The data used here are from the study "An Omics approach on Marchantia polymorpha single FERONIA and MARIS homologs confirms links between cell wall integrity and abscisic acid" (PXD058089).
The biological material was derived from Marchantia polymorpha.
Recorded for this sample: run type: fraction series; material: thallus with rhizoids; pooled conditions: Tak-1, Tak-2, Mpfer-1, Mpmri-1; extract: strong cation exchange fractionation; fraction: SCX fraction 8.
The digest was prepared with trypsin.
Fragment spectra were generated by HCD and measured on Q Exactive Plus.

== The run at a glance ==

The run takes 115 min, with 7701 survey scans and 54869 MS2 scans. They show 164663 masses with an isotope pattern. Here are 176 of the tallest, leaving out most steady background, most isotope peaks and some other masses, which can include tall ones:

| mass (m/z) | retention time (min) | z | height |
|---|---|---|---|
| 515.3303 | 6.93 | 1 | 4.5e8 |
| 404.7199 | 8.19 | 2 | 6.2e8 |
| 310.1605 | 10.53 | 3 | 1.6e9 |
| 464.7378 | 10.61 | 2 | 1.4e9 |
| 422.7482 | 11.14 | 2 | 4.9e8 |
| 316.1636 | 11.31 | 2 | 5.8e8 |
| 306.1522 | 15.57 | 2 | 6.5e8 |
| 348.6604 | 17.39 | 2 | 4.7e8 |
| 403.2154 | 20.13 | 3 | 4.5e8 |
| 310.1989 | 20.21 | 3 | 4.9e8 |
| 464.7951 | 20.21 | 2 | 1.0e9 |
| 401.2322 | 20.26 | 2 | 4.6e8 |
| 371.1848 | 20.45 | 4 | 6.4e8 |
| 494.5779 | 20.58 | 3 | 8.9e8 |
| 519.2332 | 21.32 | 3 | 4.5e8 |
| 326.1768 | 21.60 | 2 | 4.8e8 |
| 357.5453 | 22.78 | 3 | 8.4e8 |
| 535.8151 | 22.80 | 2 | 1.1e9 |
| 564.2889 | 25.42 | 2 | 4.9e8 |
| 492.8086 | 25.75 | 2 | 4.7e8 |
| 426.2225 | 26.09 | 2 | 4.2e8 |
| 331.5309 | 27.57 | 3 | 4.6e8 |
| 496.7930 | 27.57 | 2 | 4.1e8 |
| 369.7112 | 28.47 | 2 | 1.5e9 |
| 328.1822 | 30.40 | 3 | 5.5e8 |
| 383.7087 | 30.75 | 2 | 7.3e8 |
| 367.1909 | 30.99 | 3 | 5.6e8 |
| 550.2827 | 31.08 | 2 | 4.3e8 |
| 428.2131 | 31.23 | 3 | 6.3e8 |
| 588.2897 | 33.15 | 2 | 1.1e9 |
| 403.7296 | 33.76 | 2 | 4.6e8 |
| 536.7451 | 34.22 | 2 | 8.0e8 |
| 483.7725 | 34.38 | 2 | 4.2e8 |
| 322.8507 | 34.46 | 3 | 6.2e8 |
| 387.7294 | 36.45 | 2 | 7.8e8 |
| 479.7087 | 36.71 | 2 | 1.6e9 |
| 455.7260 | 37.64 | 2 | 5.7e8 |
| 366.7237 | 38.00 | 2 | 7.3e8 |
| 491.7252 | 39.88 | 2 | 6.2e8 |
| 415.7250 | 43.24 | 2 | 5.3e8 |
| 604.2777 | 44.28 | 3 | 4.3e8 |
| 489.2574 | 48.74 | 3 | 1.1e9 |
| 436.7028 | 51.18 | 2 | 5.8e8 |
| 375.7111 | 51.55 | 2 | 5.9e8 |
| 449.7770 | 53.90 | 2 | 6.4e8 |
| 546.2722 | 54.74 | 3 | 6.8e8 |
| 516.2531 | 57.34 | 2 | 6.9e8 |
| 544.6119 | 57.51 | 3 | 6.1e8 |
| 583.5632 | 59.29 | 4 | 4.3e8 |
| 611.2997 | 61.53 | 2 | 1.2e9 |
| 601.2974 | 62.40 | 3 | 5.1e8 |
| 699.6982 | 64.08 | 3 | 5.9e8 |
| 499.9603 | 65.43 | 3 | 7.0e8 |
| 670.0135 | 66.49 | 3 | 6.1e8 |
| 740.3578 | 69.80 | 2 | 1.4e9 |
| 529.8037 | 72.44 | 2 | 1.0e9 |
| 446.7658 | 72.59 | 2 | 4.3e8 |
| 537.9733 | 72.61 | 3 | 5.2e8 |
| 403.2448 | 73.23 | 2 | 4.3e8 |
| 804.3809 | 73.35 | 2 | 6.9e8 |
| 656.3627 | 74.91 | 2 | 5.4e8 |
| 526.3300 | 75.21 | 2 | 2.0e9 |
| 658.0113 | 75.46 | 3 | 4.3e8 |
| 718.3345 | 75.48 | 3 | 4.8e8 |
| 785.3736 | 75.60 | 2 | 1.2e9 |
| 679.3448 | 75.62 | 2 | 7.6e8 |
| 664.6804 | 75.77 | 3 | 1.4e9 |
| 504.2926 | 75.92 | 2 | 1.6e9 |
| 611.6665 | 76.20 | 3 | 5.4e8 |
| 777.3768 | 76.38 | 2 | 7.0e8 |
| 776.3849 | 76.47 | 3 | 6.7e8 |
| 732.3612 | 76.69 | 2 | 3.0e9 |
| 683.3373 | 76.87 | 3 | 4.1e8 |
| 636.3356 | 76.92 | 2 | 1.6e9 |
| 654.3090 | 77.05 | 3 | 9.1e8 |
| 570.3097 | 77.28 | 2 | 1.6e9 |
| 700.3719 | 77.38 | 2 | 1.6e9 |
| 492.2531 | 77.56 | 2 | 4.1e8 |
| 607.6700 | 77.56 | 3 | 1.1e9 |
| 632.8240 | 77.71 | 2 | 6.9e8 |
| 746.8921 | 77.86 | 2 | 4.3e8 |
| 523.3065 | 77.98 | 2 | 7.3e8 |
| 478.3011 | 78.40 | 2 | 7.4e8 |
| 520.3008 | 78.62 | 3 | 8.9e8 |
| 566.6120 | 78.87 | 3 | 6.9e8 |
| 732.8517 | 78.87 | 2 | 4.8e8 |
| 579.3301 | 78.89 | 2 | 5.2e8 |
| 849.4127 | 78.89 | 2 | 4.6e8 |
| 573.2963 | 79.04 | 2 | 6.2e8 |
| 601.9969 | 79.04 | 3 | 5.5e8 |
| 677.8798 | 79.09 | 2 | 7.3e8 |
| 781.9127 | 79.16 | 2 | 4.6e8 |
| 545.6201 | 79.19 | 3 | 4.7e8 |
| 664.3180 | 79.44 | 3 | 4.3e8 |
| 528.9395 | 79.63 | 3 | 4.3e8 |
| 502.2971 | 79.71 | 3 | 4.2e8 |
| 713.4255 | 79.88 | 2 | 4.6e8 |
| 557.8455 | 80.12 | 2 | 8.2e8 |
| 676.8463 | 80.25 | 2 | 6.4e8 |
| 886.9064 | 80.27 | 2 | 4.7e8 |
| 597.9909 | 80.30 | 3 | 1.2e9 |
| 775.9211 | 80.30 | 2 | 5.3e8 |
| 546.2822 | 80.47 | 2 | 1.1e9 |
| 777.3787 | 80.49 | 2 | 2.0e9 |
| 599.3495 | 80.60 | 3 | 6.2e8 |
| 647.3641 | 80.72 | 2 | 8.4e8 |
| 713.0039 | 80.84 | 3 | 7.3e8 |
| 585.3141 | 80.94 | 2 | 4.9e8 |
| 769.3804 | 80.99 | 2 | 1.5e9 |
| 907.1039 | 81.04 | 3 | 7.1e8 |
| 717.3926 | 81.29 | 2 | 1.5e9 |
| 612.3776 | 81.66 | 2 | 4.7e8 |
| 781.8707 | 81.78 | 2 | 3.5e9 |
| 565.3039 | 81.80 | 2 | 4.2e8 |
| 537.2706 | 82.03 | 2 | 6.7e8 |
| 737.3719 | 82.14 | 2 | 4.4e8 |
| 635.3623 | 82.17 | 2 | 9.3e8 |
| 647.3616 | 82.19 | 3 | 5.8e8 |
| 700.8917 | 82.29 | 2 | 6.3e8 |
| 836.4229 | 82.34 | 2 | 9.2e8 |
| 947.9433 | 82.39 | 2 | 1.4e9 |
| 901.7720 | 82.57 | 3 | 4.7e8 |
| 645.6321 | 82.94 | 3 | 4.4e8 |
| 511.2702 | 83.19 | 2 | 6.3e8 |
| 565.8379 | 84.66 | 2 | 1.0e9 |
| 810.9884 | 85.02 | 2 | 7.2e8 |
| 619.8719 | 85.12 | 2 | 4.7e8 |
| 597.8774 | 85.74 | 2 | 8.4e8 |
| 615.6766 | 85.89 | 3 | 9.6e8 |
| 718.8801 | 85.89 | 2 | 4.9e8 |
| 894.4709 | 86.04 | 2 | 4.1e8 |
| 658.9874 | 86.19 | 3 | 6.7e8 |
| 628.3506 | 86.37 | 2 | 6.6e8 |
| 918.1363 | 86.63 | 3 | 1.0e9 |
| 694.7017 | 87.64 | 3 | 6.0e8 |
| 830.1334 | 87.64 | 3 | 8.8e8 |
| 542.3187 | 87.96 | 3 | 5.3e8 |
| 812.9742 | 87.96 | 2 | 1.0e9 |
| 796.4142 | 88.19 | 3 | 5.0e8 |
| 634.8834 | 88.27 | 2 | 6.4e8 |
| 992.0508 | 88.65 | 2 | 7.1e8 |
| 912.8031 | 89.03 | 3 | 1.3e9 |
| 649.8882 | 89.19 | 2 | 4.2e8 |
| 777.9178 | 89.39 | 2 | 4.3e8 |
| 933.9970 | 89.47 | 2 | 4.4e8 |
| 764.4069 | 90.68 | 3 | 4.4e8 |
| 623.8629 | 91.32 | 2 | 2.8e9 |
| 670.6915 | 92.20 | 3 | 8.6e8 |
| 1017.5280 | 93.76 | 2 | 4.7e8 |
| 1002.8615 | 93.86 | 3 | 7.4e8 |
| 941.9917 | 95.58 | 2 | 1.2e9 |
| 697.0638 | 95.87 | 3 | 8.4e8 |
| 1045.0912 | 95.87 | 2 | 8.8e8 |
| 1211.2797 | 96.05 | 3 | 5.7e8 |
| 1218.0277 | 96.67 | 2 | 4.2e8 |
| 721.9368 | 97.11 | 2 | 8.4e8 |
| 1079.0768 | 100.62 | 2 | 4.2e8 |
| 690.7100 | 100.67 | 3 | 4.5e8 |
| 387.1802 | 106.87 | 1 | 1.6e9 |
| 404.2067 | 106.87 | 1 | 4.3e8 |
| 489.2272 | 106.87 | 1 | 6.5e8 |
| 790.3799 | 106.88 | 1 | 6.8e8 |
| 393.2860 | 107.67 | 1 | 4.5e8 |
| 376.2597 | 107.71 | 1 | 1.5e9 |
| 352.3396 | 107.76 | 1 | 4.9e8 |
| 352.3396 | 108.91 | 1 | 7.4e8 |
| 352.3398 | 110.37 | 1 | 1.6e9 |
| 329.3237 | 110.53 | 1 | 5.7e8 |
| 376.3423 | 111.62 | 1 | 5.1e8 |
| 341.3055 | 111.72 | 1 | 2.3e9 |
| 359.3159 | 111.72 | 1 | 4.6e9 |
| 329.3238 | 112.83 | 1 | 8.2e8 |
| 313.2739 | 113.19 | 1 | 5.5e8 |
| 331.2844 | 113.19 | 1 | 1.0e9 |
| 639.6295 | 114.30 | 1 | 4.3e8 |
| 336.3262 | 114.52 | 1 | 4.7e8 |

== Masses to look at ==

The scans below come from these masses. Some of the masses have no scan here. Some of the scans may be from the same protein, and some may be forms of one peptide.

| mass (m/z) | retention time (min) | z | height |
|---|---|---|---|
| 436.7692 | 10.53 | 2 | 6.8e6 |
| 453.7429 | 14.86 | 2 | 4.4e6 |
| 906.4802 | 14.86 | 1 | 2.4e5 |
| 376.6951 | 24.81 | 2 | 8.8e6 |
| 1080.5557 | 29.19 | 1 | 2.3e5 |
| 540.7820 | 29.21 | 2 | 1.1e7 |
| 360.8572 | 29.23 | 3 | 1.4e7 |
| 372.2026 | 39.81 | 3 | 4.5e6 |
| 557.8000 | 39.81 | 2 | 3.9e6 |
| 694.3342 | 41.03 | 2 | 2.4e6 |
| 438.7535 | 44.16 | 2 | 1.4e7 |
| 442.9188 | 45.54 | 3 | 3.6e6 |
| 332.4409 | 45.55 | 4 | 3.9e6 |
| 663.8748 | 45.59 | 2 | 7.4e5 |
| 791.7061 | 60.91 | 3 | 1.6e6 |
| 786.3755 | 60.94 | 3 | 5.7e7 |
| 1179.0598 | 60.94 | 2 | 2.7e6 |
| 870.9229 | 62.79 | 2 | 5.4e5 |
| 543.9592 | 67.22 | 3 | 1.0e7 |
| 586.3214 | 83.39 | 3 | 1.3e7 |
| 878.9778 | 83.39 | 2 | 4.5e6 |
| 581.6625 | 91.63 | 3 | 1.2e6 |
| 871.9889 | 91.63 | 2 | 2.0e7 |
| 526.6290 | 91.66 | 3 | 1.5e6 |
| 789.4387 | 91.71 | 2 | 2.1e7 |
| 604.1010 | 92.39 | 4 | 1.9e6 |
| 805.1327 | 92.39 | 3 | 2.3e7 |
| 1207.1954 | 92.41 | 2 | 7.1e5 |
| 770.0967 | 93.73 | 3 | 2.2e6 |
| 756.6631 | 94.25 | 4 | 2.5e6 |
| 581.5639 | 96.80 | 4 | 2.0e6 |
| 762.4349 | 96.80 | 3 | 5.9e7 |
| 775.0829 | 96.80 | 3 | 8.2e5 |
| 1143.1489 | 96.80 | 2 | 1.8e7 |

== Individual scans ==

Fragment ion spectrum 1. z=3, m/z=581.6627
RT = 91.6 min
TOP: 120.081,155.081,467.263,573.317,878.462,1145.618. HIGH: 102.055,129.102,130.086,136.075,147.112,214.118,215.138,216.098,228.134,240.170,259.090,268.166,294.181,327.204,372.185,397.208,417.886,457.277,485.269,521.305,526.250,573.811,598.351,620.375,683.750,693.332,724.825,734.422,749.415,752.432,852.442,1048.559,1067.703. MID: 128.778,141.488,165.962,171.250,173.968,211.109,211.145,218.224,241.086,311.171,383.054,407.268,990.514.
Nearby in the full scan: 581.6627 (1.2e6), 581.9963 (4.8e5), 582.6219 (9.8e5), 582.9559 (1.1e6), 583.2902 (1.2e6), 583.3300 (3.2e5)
What it could be:
1. LGVNTIPGIEEVNIFK	99%
Protein: Nascent polypeptide-associated complex subunit beta (Mp_1g07270, A0AAF6AMH8)
Fragment annotation: 573.317: y10^2+, 878.462: y7, 1145.618: y10, 467.263: b5-H2O, 120.081: imm. F, 155.081: int PG, 102.055: imm. E, 749.415: y6, 294.181: y2, 129.102: y1-H2O, 485.269: b5, 620.375: y5, 397.208: int PGIE, 526.250: int PGIEE, 147.112: y1, 752.432: b8, 1048.559: y9, 228.134: int NI, 214.118: int VN, 734.422: b8-H2O, 216.098: int NT, 457.277: a5, 521.305: y4, 598.351: b6, 372.185: int GVNT, 327.204: int VNI, 215.138: int TI, 268.166: int IPG, 130.086: y1-NH3, 259.090: int EE, 211.145: int IP, 407.268: y3

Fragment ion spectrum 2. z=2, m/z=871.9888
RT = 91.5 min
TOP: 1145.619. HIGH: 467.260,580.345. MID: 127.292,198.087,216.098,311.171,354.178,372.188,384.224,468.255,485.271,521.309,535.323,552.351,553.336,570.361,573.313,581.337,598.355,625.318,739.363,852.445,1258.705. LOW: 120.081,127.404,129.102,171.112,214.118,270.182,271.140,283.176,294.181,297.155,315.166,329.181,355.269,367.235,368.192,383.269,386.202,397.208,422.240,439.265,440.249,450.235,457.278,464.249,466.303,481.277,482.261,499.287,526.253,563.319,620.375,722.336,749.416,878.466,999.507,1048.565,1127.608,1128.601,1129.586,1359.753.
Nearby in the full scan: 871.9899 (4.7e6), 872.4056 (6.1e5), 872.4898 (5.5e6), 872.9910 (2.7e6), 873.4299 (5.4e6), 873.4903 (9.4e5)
Same neutral mass as scan 1, in a different charge state and at about the same time. Shared peaks include scan 1's y2, y4, y5, y6, y7, y9, y10 and y10^2+.
What it could be:
1. LGVNTIPGIEEVNIFK	99%
Protein: Nascent polypeptide-associated complex subunit beta (Mp_1g07270, A0AAF6AMH8)
Fragment annotation: 1145.619: y10, 580.345: b6-H2O, 467.260: b5-H2O, 485.271: b5, 521.309: y4, 311.171: int NTI-H2O, 216.098: int NT, 598.355: b6, 384.224: b4, 570.361: a6, 1258.705: y11, 573.313: y10^2+, 372.188: int GVNT, 625.318: int PGIEEV, 198.087: int NT-H2O, 620.375: y5, 1048.565: y9, 294.181: y2, 329.181: int NTI, 457.278: a5, 271.140: int GVN, 214.118: int VN, 526.253: int PGIEE, 878.466: y7, 1128.601: y10-NH3, 270.182: b3, 1359.753: y12, 397.208: int PGIE, 315.166: int VNT, 171.112: b2, 297.155: int VNT-H2O, 129.102: y1-H2O, 749.416: y6, 120.081: imm. F, 1127.608: y10-H2O

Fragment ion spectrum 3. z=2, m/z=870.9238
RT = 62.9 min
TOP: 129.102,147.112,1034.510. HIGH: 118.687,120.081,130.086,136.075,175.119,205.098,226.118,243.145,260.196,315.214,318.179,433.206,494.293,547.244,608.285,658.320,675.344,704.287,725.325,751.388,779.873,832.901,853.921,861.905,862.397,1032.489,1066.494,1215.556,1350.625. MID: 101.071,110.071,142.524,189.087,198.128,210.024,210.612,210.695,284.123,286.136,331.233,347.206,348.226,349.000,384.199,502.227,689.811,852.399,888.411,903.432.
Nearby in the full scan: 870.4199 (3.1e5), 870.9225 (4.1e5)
What it could be: no reliable match

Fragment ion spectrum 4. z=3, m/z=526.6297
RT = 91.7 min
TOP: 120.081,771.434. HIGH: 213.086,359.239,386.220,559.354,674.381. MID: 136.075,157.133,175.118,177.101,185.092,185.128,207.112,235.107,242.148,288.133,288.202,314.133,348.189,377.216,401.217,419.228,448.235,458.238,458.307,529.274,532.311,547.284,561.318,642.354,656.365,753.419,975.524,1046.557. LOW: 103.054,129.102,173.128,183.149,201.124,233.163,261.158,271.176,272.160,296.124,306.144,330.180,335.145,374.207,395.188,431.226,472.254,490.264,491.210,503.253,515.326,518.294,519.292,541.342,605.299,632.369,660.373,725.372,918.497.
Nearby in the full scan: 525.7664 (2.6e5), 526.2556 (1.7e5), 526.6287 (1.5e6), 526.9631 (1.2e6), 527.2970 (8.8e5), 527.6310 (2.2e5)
What it could be:
1. IASFLAGFPDTVALR	99%
Protein: acetyl-CoA C-acyltransferase (AXG93_4085s1170, A0A176WKD8)
Fragment annotation: 120.081: imm. F, 771.434: y7, 559.354: y5, 386.220: y7^2+, 674.381: y6, 359.239: y3, 213.086: int PD, 157.133: a2, 377.216: y7-H2O^2+, 458.307: y4, 175.118: y1, 185.128: b2, 975.524: y9, 185.092: int PD-CO, 753.419: y7-H2O, 235.107: int SF, 401.217: b4-H2O, 314.133: int PDT, 242.148: int LAG, 288.133: int ASF-H2O, 207.112: int SF-CO, 1046.557: y10, 288.202: y2, 348.189: int SFL, 419.228: b4, 642.354: b7-H2O, 532.311: b5, 656.365: y6-H2O, 330.180: int SFL-H2O, 173.128: int TV-CO, 271.176: y2-NH3, 233.163: int FL-CO, 306.144: int ASF, 261.158: int FL, 272.160: b3, 201.124: int TV, 918.497: y8, 660.373: b7, 296.124: int PDT-H2O, 541.342: y5-H2O

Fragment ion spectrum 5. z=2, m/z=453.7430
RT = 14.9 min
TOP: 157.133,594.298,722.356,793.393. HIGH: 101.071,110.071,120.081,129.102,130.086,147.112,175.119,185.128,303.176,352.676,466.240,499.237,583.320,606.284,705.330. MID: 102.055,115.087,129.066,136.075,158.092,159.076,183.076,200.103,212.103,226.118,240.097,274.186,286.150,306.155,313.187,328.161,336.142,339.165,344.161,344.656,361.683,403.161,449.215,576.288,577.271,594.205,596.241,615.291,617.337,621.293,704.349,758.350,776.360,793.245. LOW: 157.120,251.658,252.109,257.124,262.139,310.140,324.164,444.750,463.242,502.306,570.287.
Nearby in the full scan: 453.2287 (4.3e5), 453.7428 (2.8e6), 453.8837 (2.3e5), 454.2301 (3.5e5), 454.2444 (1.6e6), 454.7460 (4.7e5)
What it could be:
1. IAQQYQR	99%
Protein: Nascent polypeptide-associated complex subunit beta (Mp_1g07270, A0AAF6AMH8)
Fragment annotation: 793.393: y6, 722.356: y5, 594.298: y4, 157.133: a2, 466.240: y3, 175.119: y1, 185.128: b2, 101.071: imm. Q, 705.330: y5-NH3, 303.176: y2, 136.075: imm. Y, 776.360: y6-NH3, 200.103: int AQ, 577.271: y4-NH3, 286.150: y2-NH3, 313.187: b3, 328.161: int AQQ, 361.683: y5^2+, 158.092: y1-NH3, 449.215: y3-NH3, 576.288: y4-H2O, 257.124: int QQ

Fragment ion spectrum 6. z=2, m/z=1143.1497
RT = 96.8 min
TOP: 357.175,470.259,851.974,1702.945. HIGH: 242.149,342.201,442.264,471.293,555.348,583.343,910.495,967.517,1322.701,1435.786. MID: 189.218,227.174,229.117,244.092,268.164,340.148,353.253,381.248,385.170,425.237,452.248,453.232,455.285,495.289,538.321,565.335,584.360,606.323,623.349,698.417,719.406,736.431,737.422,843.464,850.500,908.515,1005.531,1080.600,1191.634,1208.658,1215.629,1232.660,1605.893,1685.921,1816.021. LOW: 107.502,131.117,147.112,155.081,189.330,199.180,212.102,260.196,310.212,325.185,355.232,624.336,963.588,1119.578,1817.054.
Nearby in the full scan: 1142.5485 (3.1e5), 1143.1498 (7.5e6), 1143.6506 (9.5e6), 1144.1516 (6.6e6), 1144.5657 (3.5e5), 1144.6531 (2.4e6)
What it could be:
1. LQDLLPGIINQLGPDNLPNLK	99%
Protein: Nascent polypeptide-associated complex subunit beta (Mp_1g07270, A0AAF6AMH8)
Fragment annotation: 1702.945: y16, 851.974: y16^2+, 470.259: b4, 357.175: b3, 967.517: y9, 471.293: y4, 342.201: int DLL, 555.348: a5, 583.343: b5, 442.264: a4, 1322.701: y12, 1435.786: y13, 242.149: b2, 910.495: y8, 1080.600: y10, 229.117: int DL, 244.092: int QD, 698.417: y6, 453.232: b4-NH3, 1685.921: y16-NH3, 908.515: y17^2+, 850.500: b8, 268.164: int LPG, 381.248: int LLPG, 737.422: b7, 623.349: int PGIINQ, 227.174: int LL, 843.464: y16-NH3^2+, 1816.021: y17, 1605.893: y15, 719.406: b7-H2O, 1191.634: y11-NH3, 495.289: int PGIIN, 452.248: b4-H2O, 340.148: b3-NH3, 565.335: b5-H2O, 1208.658: y11, 325.185: int NLP, 963.588: b9, 212.102: int PN, 147.112: y1, 260.196: y2, 199.180: int LL-CO, 155.081: int PG

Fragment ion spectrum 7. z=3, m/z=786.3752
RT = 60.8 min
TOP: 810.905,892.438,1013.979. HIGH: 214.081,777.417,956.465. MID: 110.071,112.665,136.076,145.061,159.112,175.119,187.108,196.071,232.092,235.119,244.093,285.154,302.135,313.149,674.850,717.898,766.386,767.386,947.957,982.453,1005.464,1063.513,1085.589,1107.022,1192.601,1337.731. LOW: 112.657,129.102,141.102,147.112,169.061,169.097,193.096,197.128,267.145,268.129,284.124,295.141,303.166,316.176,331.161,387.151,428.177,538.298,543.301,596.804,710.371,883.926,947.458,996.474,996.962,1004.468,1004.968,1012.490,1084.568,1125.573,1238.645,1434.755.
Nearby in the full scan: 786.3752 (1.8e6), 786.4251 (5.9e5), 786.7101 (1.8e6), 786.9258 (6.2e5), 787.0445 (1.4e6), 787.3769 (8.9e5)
What it could be:
1. GSSVDQYSNARPISENNYLSR	99%
Protein: acetyl-CoA C-acyltransferase (AXG93_4085s1170, A0A176WKD8)
Fragment annotation: 1013.979: y17^2+, 892.438: y15^2+, 810.905: y14^2+, 956.465: y16^2+, 214.081: b3-H2O, 1063.513: y18^2+, 767.386: y13^2+, 947.957: y16-NH3^2+, 1005.464: y17-NH3^2+, 159.112: int SV-CO, 313.149: b4-H2O, 232.092: b3, 1107.022: y19^2+, 674.850: y11^2+, 1192.601: y10, 175.119: y1, 187.108: int SV, 766.386: y6, 145.061: b2, 136.076: imm. Y, 302.135: int SVD, 982.453: y8, 244.093: int DQ, 1004.968: y17-H2O^2+, 303.166: a4, 710.371: y12^2+, 947.458: y16-H2O^2+, 331.161: b4, 428.177: b5-H2O, 883.926: y15-NH3^2+, 538.298: y4, 596.804: y10^2+, 284.124: int SVD-H2O, 169.097: int SV-H2O

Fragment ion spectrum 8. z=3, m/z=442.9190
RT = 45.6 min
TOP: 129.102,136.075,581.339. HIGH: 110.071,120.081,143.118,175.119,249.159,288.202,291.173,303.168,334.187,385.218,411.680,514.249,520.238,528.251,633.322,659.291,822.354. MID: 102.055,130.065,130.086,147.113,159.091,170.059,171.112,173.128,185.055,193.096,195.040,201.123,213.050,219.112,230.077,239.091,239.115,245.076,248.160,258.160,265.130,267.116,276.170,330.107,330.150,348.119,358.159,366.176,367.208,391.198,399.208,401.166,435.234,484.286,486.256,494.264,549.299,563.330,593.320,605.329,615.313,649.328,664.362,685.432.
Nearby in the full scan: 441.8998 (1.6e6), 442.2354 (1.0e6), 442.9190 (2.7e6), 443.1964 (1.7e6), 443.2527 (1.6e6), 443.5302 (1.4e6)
What it could be:
1. FKDEIIPVHTK	99%
Protein: acetyl-CoA C-acyltransferase (AXG93_4085s1170, A0A176WKD8)
Fragment annotation: 581.339: y5, 129.102: y1-H2O, 633.322: b5, 385.218: y3, 291.173: y5^2+, 110.071: imm. H, 520.238: b4, 120.081: imm. F, 334.187: int PVH, 358.159: int DEI, 367.208: y3-H2O, 563.330: y5-H2O, 605.329: a5, 147.113: y1, 486.256: int KDEI, 484.286: y4, 276.170: b2, 615.313: b5-H2O, 391.198: b3, 435.234: int PVHT, 258.160: b2-H2O, 102.055: imm. E, 248.160: y2, 130.086: y1-NH3

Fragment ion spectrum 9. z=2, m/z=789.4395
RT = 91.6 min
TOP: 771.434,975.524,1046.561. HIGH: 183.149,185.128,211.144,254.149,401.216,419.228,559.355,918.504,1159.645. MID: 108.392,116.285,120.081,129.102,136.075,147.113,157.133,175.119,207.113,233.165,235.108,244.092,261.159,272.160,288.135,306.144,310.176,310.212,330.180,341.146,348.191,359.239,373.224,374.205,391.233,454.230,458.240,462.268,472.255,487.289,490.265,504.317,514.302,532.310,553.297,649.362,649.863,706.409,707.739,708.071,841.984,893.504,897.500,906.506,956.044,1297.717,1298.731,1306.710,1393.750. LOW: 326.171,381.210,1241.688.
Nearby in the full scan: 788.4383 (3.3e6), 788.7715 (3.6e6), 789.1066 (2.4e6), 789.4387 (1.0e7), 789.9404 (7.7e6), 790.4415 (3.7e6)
The same neutral mass as scan 4, at another charge and at about the same time. The peaks in common include that scan's b5, y1, y3, y5, y7, y8, y9 and y10.
What it could be:
1. IASFLAGFPDTVALR	99%
Protein: acetyl-CoA C-acyltransferase (AXG93_4085s1170, A0A176WKD8)
Fragment annotation: 975.524: y9, 1046.561: y10, 771.434: y7, 1159.645: y11, 419.228: b4, 401.216: b4-H2O, 918.504: y8, 185.128: b2, 559.355: y5, 254.149: b3-H2O, 272.160: b3, 348.191: int SFL, 391.233: a4, 120.081: imm. F, 306.144: int ASF, 235.108: int SF, 288.135: int ASF-H2O, 175.119: y1, 157.133: a2, 207.113: int SF-CO, 1393.750: y13, 261.159: int FL, 514.302: b5-H2O, 504.317: a5, 532.310: b5, 1306.710: y12, 359.239: y3, 330.180: int SFL-H2O, 233.165: int FL-CO

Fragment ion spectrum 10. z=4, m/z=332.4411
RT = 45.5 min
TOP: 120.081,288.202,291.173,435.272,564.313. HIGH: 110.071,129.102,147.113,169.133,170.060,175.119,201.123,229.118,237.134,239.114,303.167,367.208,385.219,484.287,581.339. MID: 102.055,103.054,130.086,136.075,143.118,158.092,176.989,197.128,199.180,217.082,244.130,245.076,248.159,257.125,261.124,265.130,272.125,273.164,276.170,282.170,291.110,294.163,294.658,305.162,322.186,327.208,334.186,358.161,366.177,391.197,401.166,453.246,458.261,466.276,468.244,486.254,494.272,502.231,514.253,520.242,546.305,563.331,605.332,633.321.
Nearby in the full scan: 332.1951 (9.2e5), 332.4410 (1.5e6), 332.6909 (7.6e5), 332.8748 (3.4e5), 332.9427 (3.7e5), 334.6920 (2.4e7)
Same neutral mass as scan 8, in a different charge state and at about the same time. Shared peaks include scan 8's b4, b5, y1, y2, y3, y4, y5 and y5^2+.
What it could be:
1. FKDEIIPVHTK	99%
Protein: acetyl-CoA C-acyltransferase (AXG93_4085s1170, A0A176WKD8)
Fragment annotation: 120.081: imm. F, 291.173: y5^2+, 564.313: y5-NH3, 129.102: y1-H2O, 581.339: y5, 110.071: imm. H, 385.219: y3, 169.133: int PV-CO, 484.287: y4, 239.114: int HT, 367.208: y3-H2O, 147.113: y1, 237.134: int VH, 486.254: int KDEI, 334.186: int PVH, 248.159: y2, 520.242: b4, 282.170: y5-H2O^2+, 245.076: int DE, 276.170: b2, 102.055: imm. E, 391.197: b3, 633.321: b5, 197.128: int PV, 130.086: y1-NH3, 244.130: int KD, 358.161: int DEI, 502.231: b4-H2O, 217.082: int DE-CO, 605.332: a5, 466.276: y4-H2O, 563.331: y5-H2O

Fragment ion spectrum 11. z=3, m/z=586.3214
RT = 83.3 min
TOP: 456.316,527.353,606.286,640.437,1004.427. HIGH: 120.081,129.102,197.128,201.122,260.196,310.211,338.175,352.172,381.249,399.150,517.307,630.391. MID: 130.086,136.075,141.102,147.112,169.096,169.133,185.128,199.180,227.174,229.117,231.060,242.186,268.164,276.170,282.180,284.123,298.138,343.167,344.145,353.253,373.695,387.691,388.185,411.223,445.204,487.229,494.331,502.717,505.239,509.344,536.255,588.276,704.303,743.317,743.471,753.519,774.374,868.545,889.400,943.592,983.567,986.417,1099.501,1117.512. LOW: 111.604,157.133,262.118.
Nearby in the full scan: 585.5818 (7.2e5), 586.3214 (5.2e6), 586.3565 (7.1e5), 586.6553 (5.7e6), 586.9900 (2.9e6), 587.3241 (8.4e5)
What it could be:
1. GGFKDTPADDLLAPVLK	99%
Protein: acetyl-CoA C-acyltransferase (AXG93_4085s1170, A0A176WKD8)
Fragment annotation: 640.437: y6, 527.353: y5, 456.316: y4, 1004.427: b10, 606.286: b6, 260.196: y2, 201.122: int DL-CO, 120.081: imm. F, 129.102: y1-H2O, 399.150: int PADD, 197.128: int PV, 381.249: int LAPV, 310.211: int PVL, 352.172: b7^2+, 774.374: b8, 1117.512: b11, 502.717: b10^2+, 147.112: y1, 284.123: int PAD, 268.164: int APV, 169.133: int PV-CO, 753.519: y7, 889.400: b9, 868.545: y8, 231.060: int DD, 229.117: int DL, 588.276: b6-H2O, 445.204: b9^2+, 169.096: int PA, 983.567: y9, 505.239: b5, 986.417: b10-H2O, 343.167: b7-H2O^2+, 387.691: b8^2+, 282.180: int LAP, 130.086: y1-NH3, 141.102: int PA-CO, 242.186: y2-H2O, 199.180: int LL-CO, 487.229: b5-H2O, 227.174: int LL, 1099.501: b11-H2O, 344.145: int DDL, 185.128: int LA, 276.170: int FK, 157.133: int LA-CO, 262.118: b3

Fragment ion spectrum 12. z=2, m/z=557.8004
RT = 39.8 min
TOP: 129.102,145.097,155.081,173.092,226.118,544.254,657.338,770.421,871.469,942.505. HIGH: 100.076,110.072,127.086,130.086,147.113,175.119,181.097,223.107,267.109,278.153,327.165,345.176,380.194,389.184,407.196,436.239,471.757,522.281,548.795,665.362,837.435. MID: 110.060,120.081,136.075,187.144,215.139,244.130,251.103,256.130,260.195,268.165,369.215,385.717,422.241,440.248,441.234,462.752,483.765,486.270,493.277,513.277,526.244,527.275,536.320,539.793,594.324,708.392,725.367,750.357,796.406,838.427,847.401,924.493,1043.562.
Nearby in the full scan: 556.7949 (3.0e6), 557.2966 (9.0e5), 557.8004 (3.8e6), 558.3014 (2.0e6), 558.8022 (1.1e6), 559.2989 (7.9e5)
What it could be:
1. ATATLLHEMK	99%
Protein: acetyl-CoA C-acyltransferase (AXG93_4085s1170, A0A176WKD8)
Fragment annotation: 145.097: a2, 173.092: b2, 942.505: y8, 871.469: y7, 657.338: y5, 155.081: b2-H2O, 544.254: y4, 129.102: y1-H2O, 226.118: b3-H2O, 770.421: y6, 147.113: y1, 471.757: y8^2+, 278.153: y2, 522.281: y9^2+, 436.239: y7^2+, 548.795: precursor-H2O^2+, 389.184: y3-H2O, 130.086: y1-NH3, 327.165: b4-H2O, 407.196: y3, 267.109: int HE, 110.072: imm. H, 380.194: int LHE, 345.176: b4, 924.493: y8-H2O, 513.277: y9-H2O^2+, 462.752: y8-H2O^2+, 440.248: b5-H2O, 187.144: int TL-CO, 385.717: y6^2+, 493.277: int LLHE, 1043.562: y9, 215.139: int TL, 526.244: y4-H2O, 244.130: b3

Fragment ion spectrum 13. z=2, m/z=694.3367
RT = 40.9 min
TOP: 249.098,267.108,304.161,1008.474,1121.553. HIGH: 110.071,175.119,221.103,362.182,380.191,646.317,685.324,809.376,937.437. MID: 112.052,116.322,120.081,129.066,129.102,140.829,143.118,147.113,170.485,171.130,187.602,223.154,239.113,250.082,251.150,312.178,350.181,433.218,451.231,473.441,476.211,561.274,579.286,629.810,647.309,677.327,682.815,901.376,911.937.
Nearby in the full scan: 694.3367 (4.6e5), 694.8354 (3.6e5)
What it could be: unidentified

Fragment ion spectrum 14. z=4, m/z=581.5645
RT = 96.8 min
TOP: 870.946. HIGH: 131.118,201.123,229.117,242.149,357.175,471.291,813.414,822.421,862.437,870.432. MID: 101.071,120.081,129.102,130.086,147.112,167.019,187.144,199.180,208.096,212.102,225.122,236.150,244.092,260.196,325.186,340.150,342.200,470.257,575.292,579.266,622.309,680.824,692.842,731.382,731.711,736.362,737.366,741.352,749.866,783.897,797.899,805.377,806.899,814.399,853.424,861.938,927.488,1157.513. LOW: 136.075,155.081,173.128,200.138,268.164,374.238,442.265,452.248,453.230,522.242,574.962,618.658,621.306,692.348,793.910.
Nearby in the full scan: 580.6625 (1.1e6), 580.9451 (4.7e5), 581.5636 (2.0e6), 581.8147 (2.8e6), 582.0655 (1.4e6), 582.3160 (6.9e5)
Relative to scan 6, the neutral mass is about 37.94 Da heavier. Recurring here: that scan's b2, b3, b4, y1, y2 and y4. Shifted by that mass, divided by the ion's charge: that scan's y16^2+ to 870.946, y17^2+ to 927.488.
What it could be:
1. LQDLLPGIINQLGPDNLPNLK, carrying a calcium ion in place of two protons (+37.947 Da) at an undetermined site	90%
Protein: Nascent polypeptide-associated complex subunit beta (Mp_1g07270, A0AAF6AMH8)
Fragment annotation: 870.946: y16^2+, 471.291: y4, 229.117: int DL, 201.123: int DL-CO, 357.175: b3, 822.421: y15^2+, 813.414: y15-H2O^2+, 862.437: y16-NH3^2+, 242.149: b2, 861.938: y16-H2O^2+, 212.102: int PN, 737.366: y13^2+, 225.122: b2-NH3, 147.112: y1, 927.488: y17^2+, 260.196: y2, 244.092: int QD, 129.102: y1-H2O, 470.257: b4, 680.824: y12^2+, 342.200: int DLL, 236.150: y4^2+, 130.086: y1-NH3, 340.150: b3-NH3, 325.186: int NLP, 101.071: imm. Q, 442.265: a4, 155.081: int PG, 793.910: y14^2+, 374.238: y3, 268.164: int LPG, 452.248: b4-H2O, 453.230: b4-NH3

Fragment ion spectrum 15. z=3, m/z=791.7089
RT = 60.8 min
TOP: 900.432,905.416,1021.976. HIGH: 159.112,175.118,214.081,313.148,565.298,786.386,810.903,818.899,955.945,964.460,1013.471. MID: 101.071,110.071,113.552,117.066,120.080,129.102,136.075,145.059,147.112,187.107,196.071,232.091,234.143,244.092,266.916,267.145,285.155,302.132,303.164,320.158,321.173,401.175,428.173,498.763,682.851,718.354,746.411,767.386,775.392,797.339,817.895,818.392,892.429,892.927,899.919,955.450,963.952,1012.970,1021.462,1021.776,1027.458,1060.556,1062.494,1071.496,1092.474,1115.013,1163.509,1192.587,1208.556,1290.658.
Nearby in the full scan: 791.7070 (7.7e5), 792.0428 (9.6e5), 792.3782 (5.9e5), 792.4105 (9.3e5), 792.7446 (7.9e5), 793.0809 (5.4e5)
What it could be:
1. GSSVDQYSNARP[Oxidation]ISENNYLSR	40%
2. something else	60%
Protein: acetyl-CoA C-acyltransferase (AXG93_4085s1170, A0A176WKD8), if the peptide is right
Fragment annotation: 1021.976: y17^2+, 900.432: y15^2+, 964.460: y16^2+, 818.899: y14^2+, 214.081: b3-H2O, 1013.471: y17-NH3^2+, 175.118: y1, 955.945: y16-NH3^2+, 159.112: int SV-CO, 313.148: b4-H2O, 1071.496: y18^2+, 136.075: imm. Y, 1115.013: y19^2+, 232.091: b3, 101.071: imm. Q, 775.392: y13^2+, 187.107: int SV, 244.092: int DQ, 682.851: y11^2+, 955.450: y16-H2O^2+, 1062.494: y18-H2O^2+, 1012.970: y17-H2O^2+, 145.059: b2, 718.354: y12^2+, 428.173: b5-H2O, 302.132: int SVD, 117.066: a2

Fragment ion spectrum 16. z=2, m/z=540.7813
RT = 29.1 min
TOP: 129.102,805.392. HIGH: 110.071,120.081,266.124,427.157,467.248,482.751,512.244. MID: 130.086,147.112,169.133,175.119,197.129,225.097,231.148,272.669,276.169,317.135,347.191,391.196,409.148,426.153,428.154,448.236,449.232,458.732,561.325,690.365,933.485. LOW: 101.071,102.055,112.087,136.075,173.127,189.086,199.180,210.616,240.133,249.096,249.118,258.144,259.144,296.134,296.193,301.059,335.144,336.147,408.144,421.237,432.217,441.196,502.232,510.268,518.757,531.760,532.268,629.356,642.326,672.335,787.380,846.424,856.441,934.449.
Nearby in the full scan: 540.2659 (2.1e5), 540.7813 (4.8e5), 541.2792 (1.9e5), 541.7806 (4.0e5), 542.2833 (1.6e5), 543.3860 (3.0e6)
What it could be:
1. FKDELTAEK	99%
Protein: Stress-response A/B barrel domain-containing protein (AXG93_509s1010, A0A176W9E3)
Fragment annotation: 129.102: y1-H2O, 805.392: y7, 120.081: imm. F, 467.248: y8^2+, 147.112: y1, 690.365: y6, 448.236: y4, 561.325: y5, 276.169: b2, 347.191: y3, 130.086: y1-NH3, 933.485: y8, 391.196: b3, 258.144: y2-H2O, 102.055: imm. E, 787.380: y7-H2O, 259.144: b2-NH3, 532.268: precursor-NH3^2+, 934.449: b8, 502.232: b4-H2O

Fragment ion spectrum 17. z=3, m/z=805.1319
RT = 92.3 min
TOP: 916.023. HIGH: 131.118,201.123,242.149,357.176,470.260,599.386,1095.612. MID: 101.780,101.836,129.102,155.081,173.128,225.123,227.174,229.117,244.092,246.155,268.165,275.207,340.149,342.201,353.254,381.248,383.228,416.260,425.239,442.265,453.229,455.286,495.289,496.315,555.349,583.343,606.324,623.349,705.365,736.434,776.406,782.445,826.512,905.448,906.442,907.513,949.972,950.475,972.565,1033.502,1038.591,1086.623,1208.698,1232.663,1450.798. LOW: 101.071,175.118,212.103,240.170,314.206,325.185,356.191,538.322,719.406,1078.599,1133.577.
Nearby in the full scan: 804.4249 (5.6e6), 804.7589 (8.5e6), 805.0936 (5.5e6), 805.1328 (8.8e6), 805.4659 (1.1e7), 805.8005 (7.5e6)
Against scan 6, the neutral mass is about 128.09 Da heavier. Recurring here: scan 6's b2, b3, b4 and b5. Shifted by that mass: that scan's y1 to 275.207 (y2 here), y4 to 599.386 (y5 here), y6 to 826.512 (y7 here), y8 to 1038.591 (y9 here), y9 to 1095.612 (y10 here).
What it could be:
1. LQDLLPGIINQLGPDNLPNLKK	99%
Protein: Nascent polypeptide-associated complex subunit beta (Mp_1g07270, A0AAF6AMH8)
Fragment annotation: 916.023: y17^2+, 357.176: b3, 242.149: b2, 1095.612: y10, 470.260: b4, 599.386: y5, 201.123: int DL-CO, 972.565: y18^2+, 342.201: int DLL, 907.513: y17-NH3^2+, 229.117: int DL, 225.123: b2-NH3, 268.165: int LPG, 244.092: int QD, 1086.623: y20^2+, 442.265: a4, 1038.591: y9, 1208.698: y11, 381.248: int LLPG, 1450.798: y13, 623.349: int PGIINQ, 555.349: a5, 583.343: b5, 129.102: y1-H2O, 826.512: y7, 275.207: y2, 340.149: b3-NH3, 453.229: b4-NH3, 155.081: int PG, 782.445: y14^2+, 495.289: int PGIIN, 227.174: int LL, 212.103: int PN, 325.185: int NLP, 101.071: imm. Q, 356.191: int INQ, 719.406: b7-H2O

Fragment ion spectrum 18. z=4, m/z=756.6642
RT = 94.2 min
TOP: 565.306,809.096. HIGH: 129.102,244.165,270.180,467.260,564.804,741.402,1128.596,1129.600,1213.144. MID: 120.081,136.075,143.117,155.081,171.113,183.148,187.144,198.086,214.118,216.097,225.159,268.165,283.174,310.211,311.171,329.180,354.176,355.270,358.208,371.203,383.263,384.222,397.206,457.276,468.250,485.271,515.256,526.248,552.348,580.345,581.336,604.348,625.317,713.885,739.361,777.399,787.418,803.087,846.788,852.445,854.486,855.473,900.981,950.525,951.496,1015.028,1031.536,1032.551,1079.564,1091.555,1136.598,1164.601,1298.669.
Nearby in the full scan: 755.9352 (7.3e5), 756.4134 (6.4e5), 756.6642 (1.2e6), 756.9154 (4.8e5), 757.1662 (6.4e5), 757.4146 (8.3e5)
What it could be:
1. LGVNTIPGIEEVNIFKDETVIHFVNPK selected as M+1	99%
Protein: Nascent polypeptide-associated complex subunit beta (Mp_1g07270, A0AAF6AMH8)
Fragment annotation: 809.096: y21^3+, 1213.144: y21^2+, 270.180: b3, 244.165: y2, 741.402: y6, 129.102: y1-H2O, 467.260: b5-H2O, 155.081: int PG, 1079.564: y18^2+, 854.486: y7, 216.097: int NT, 371.203: y6^2+, 311.171: int VNP, 580.345: b6-H2O, 171.113: b2, 604.348: y5, 950.525: y16^2+, 787.418: y13^2+, 951.496: y25^3+, 485.271: b5, 526.248: int PGIEE, 214.118: int VN, 1015.028: y17^2+, 457.276: y4, 846.788: y22^3+, 268.165: int IPG, 358.208: y3, 1298.669: y11, 1164.601: y20^2+, 900.981: y15^2+, 120.081: imm. F, 384.222: b4, 198.086: int NT-H2O, 397.206: int PGIE, 625.317: int PGIEEV, 468.250: b5-NH3, 329.180: int NTI, 581.336: b6-NH3, 143.117: a2, 713.885: y12^2+

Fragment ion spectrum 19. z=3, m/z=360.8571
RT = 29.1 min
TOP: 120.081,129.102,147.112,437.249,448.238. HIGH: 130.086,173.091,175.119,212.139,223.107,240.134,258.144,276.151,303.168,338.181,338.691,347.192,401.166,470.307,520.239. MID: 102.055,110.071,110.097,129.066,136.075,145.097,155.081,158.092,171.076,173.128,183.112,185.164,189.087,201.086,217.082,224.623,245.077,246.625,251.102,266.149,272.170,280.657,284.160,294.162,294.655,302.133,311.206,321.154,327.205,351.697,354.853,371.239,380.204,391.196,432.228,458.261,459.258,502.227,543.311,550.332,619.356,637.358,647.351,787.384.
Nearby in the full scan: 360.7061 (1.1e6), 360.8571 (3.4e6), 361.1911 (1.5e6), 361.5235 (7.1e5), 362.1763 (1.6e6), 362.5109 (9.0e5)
The same neutral mass as scan 16, at another charge and at about the same time. The peaks in common include that scan's b3, y1, y3 and y4.
What it could be:
1. FKDELTAEK	99%
Protein: Stress-response A/B barrel domain-containing protein (AXG93_509s1010, A0A176W9E3)
Fragment annotation: 120.081: imm. F, 129.102: y1-H2O, 147.112: y1, 448.238: y4, 347.192: y3, 130.086: y1-NH3, 258.144: y2-H2O, 276.151: y2, 520.239: b4, 102.055: imm. E, 391.196: b3, 354.853: precursor-H2O^3+, 502.227: b4-H2O, 224.623: y4^2+, 543.311: y5-H2O, 302.133: int TAE

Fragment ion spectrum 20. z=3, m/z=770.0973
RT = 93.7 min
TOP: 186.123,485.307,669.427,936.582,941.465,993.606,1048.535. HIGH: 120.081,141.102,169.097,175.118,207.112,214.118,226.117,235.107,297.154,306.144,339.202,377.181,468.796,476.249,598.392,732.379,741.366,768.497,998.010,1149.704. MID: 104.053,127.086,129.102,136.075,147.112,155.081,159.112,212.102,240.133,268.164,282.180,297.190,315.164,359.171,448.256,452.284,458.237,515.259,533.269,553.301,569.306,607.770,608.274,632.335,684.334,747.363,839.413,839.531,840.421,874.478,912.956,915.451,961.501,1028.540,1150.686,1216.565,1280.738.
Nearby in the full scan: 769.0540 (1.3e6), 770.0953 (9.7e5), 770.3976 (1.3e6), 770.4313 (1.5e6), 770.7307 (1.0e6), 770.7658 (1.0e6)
What it could be:
1. SFAAVGVDPAIMGVGPAVAIPAAVK	99%
Protein: acetyl-CoA C-acyltransferase (AXG93_4085s1170, A0A176WKD8)
Fragment annotation: 485.307: y5, 993.606: y11, 936.582: y10, 669.427: y7, 468.796: y10^2+, 306.144: b3, 377.181: b4, 169.097: int PA, 235.107: b2, 120.081: imm. F, 768.497: y8, 214.118: int GVG, 598.392: y6, 207.112: a2, 339.202: int PAVA, 1149.704: y13, 476.249: b5, 226.117: int GPA, 141.102: int PA-CO, 104.053: imm. M, 155.081: int GP, 915.451: b10, 129.102: y1-H2O, 1028.540: b11, 1280.738: y14, 359.171: b4-H2O, 458.237: b5-H2O, 159.112: y3^2+, 839.531: y9, 515.259: b6-H2O, 282.180: int PAI, 127.086: int GP-CO, 533.269: b6, 240.133: int PAA, 268.164: int PAV, 569.306: int PAIMGV, 747.363: b8, 632.335: b7, 452.284: int PAVAI, 448.256: a5, 147.112: y1

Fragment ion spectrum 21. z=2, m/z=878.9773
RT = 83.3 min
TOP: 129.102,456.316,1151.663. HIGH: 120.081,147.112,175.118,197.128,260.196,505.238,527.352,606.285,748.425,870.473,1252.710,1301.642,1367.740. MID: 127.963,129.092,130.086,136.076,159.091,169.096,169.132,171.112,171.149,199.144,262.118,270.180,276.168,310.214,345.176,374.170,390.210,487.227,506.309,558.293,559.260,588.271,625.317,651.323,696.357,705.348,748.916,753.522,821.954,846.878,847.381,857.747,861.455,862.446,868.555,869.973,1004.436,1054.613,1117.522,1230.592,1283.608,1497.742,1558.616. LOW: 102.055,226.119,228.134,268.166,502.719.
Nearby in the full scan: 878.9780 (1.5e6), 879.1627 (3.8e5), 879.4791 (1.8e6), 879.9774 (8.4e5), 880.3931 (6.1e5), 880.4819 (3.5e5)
The same neutral mass as scan 11, at another charge and at about the same time. Shared peaks include that scan's b10^2+, b11, y1, y2, y4, y5, y7 and y8.
What it could be:
1. GGFKDTPADDLLAPVLK	99%
Protein: acetyl-CoA C-acyltransferase (AXG93_4085s1170, A0A176WKD8)
Fragment annotation: 129.102: y1-H2O, 456.316: y4, 1151.663: y11, 606.285: b6, 120.081: imm. F, 505.238: b5, 1367.740: y13, 260.196: y2, 1301.642: b13, 527.352: y5, 870.473: precursor-H2O^2+ M+1, 1252.710: y12, 147.112: y1, 197.128: int PV, 748.425: y14^2+, 869.973: precursor-H2O^2+, 276.168: int FK, 390.210: b4, 487.227: b5-H2O, 588.271: b6-H2O, 753.522: y7, 868.555: y8, 1004.436: b10, 130.086: y1-NH3, 1230.592: b12, 310.214: int PVL, 1497.742: b15, 1117.522: b11, 169.132: int PV-CO, 262.118: b3, 651.323: b13^2+, 1054.613: y10, 625.317: int PADDLL, 1283.608: b13-H2O, 169.096: int PA, 345.176: int KDT, 821.954: y15^2+, 559.260: b11^2+, 268.166: int APV, 502.719: b10^2+

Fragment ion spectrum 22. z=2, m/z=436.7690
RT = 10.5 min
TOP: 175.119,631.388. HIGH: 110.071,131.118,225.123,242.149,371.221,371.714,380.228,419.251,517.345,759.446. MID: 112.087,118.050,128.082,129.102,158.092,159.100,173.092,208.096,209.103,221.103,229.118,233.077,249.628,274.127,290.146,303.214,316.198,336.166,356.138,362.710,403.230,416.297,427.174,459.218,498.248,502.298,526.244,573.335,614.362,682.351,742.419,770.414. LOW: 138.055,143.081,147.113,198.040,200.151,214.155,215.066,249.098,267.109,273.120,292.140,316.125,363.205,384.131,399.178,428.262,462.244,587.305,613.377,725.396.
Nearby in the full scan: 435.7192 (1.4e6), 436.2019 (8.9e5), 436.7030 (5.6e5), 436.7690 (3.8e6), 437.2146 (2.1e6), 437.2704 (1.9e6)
What it could be:
1. LQNTLKR	99%
Protein: Nascent polypeptide-associated complex subunit beta (Mp_1g07270, A0AAF6AMH8)
Fragment annotation: 631.388: y5, 175.119: y1, 371.714: y6-NH3^2+, 242.149: b2, 371.221: y6-H2O^2+, 759.446: y6, 225.123: b2-NH3, 517.345: y4, 380.228: y6^2+, 742.419: y6-NH3, 614.362: y5-NH3, 416.297: y3, 303.214: y2, 316.198: y5^2+, 158.092: y1-NH3, 112.087: imm. R-NH3, 613.377: y5-H2O, 214.155: a2

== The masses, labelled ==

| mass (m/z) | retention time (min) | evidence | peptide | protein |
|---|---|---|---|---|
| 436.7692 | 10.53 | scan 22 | LQNTLKR | Nascent polypeptide-associated complex subunit beta (A0AAF6AMH8) |
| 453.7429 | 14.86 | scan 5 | IAQQYQR | Nascent polypeptide-associated complex subunit beta (A0AAF6AMH8) |
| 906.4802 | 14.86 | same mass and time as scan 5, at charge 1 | IAQQYQR | Nascent polypeptide-associated complex subunit beta (A0AAF6AMH8) |
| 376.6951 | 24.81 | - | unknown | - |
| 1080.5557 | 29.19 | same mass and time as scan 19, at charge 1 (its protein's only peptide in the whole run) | FKDELTAEK | Stress-response A/B barrel domain-containing protein (A0A176W9E3) (rests on one peptide) |
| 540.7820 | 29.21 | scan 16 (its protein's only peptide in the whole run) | FKDELTAEK | Stress-response A/B barrel domain-containing protein (A0A176W9E3) (rests on one peptide) |
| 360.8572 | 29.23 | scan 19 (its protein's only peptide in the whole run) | FKDELTAEK | Stress-response A/B barrel domain-containing protein (A0A176W9E3) (rests on one peptide) |
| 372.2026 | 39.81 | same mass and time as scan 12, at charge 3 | ATATLLHEMK | acetyl-CoA C-acyltransferase (A0A176WKD8) |
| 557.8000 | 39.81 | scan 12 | ATATLLHEMK | acetyl-CoA C-acyltransferase (A0A176WKD8) |
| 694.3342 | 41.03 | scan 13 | unknown | - |
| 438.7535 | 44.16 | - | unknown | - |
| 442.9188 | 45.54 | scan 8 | FKDEIIPVHTK | acetyl-CoA C-acyltransferase (A0A176WKD8) |
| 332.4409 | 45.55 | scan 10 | FKDEIIPVHTK | acetyl-CoA C-acyltransferase (A0A176WKD8) |
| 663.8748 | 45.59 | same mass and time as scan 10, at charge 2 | FKDEIIPVHTK | acetyl-CoA C-acyltransferase (A0A176WKD8) |
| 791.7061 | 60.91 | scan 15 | GSSVDQYSNARP[Oxidation]ISENNYLSR (only a guess) | acetyl-CoA C-acyltransferase (A0A176WKD8), if the peptide is right |
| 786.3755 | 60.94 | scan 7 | GSSVDQYSNARPISENNYLSR | acetyl-CoA C-acyltransferase (A0A176WKD8) |
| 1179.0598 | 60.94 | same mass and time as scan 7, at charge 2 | GSSVDQYSNARPISENNYLSR | acetyl-CoA C-acyltransferase (A0A176WKD8) |
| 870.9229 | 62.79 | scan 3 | unknown | - |
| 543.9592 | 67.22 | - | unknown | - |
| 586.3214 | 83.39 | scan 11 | GGFKDTPADDLLAPVLK | acetyl-CoA C-acyltransferase (A0A176WKD8) |
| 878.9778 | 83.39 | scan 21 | GGFKDTPADDLLAPVLK | acetyl-CoA C-acyltransferase (A0A176WKD8) |
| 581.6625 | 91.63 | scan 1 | LGVNTIPGIEEVNIFK | Nascent polypeptide-associated complex subunit beta (A0AAF6AMH8) |
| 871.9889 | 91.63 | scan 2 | LGVNTIPGIEEVNIFK | Nascent polypeptide-associated complex subunit beta (A0AAF6AMH8) |
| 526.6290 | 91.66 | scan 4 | IASFLAGFPDTVALR | acetyl-CoA C-acyltransferase (A0A176WKD8) |
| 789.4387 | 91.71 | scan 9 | IASFLAGFPDTVALR | acetyl-CoA C-acyltransferase (A0A176WKD8) |
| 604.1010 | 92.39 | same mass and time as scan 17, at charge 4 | LQDLLPGIINQLGPDNLPNLKK | Nascent polypeptide-associated complex subunit beta (A0AAF6AMH8) |
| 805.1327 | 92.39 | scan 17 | LQDLLPGIINQLGPDNLPNLKK | Nascent polypeptide-associated complex subunit beta (A0AAF6AMH8) |
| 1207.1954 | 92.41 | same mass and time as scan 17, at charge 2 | LQDLLPGIINQLGPDNLPNLKK | Nascent polypeptide-associated complex subunit beta (A0AAF6AMH8) |
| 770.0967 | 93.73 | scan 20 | SFAAVGVDPAIMGVGPAVAIPAAVK | acetyl-CoA C-acyltransferase (A0A176WKD8) |
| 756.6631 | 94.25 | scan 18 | LGVNTIPGIEEVNIFKDETVIHFVNPK selected as M+1 | Nascent polypeptide-associated complex subunit beta (A0AAF6AMH8) |
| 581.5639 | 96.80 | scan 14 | LQDLLPGIINQLGPDNLPNLK with a calcium ion in place of two protons (+37.947 Da) (unlocalised) | Nascent polypeptide-associated complex subunit beta (A0AAF6AMH8) |
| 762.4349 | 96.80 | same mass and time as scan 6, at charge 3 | LQDLLPGIINQLGPDNLPNLK | Nascent polypeptide-associated complex subunit beta (A0AAF6AMH8) |
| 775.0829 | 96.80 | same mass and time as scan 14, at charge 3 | LQDLLPGIINQLGPDNLPNLK, carrying a calcium ion in place of two protons (+37.947 Da) at an undetermined site | Nascent polypeptide-associated complex subunit beta (A0AAF6AMH8) |
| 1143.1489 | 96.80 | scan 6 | LQDLLPGIINQLGPDNLPNLK | Nascent polypeptide-associated complex subunit beta (A0AAF6AMH8) |

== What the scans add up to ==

- Scans 1, 2, 5, 6, 14, 17, 18 and 22: 6 peptides of Nascent polypeptide-associated complex subunit beta (Mp_1g07270, A0AAF6AMH8). These scans cover residues 39-72 and 93-121 of its 153 residues.
- Scans 4, 7, 8, 9, 10, 11, 12, 20 and 21: 6 peptides of acetyl-CoA C-acyltransferase (AXG93_4085s1170, A0A176WKD8). These scans cover residues 132-148, 182-196, 298-308, 386-410, 466-475 and 503-523 of its 526 residues. Scan 15 may belong here too.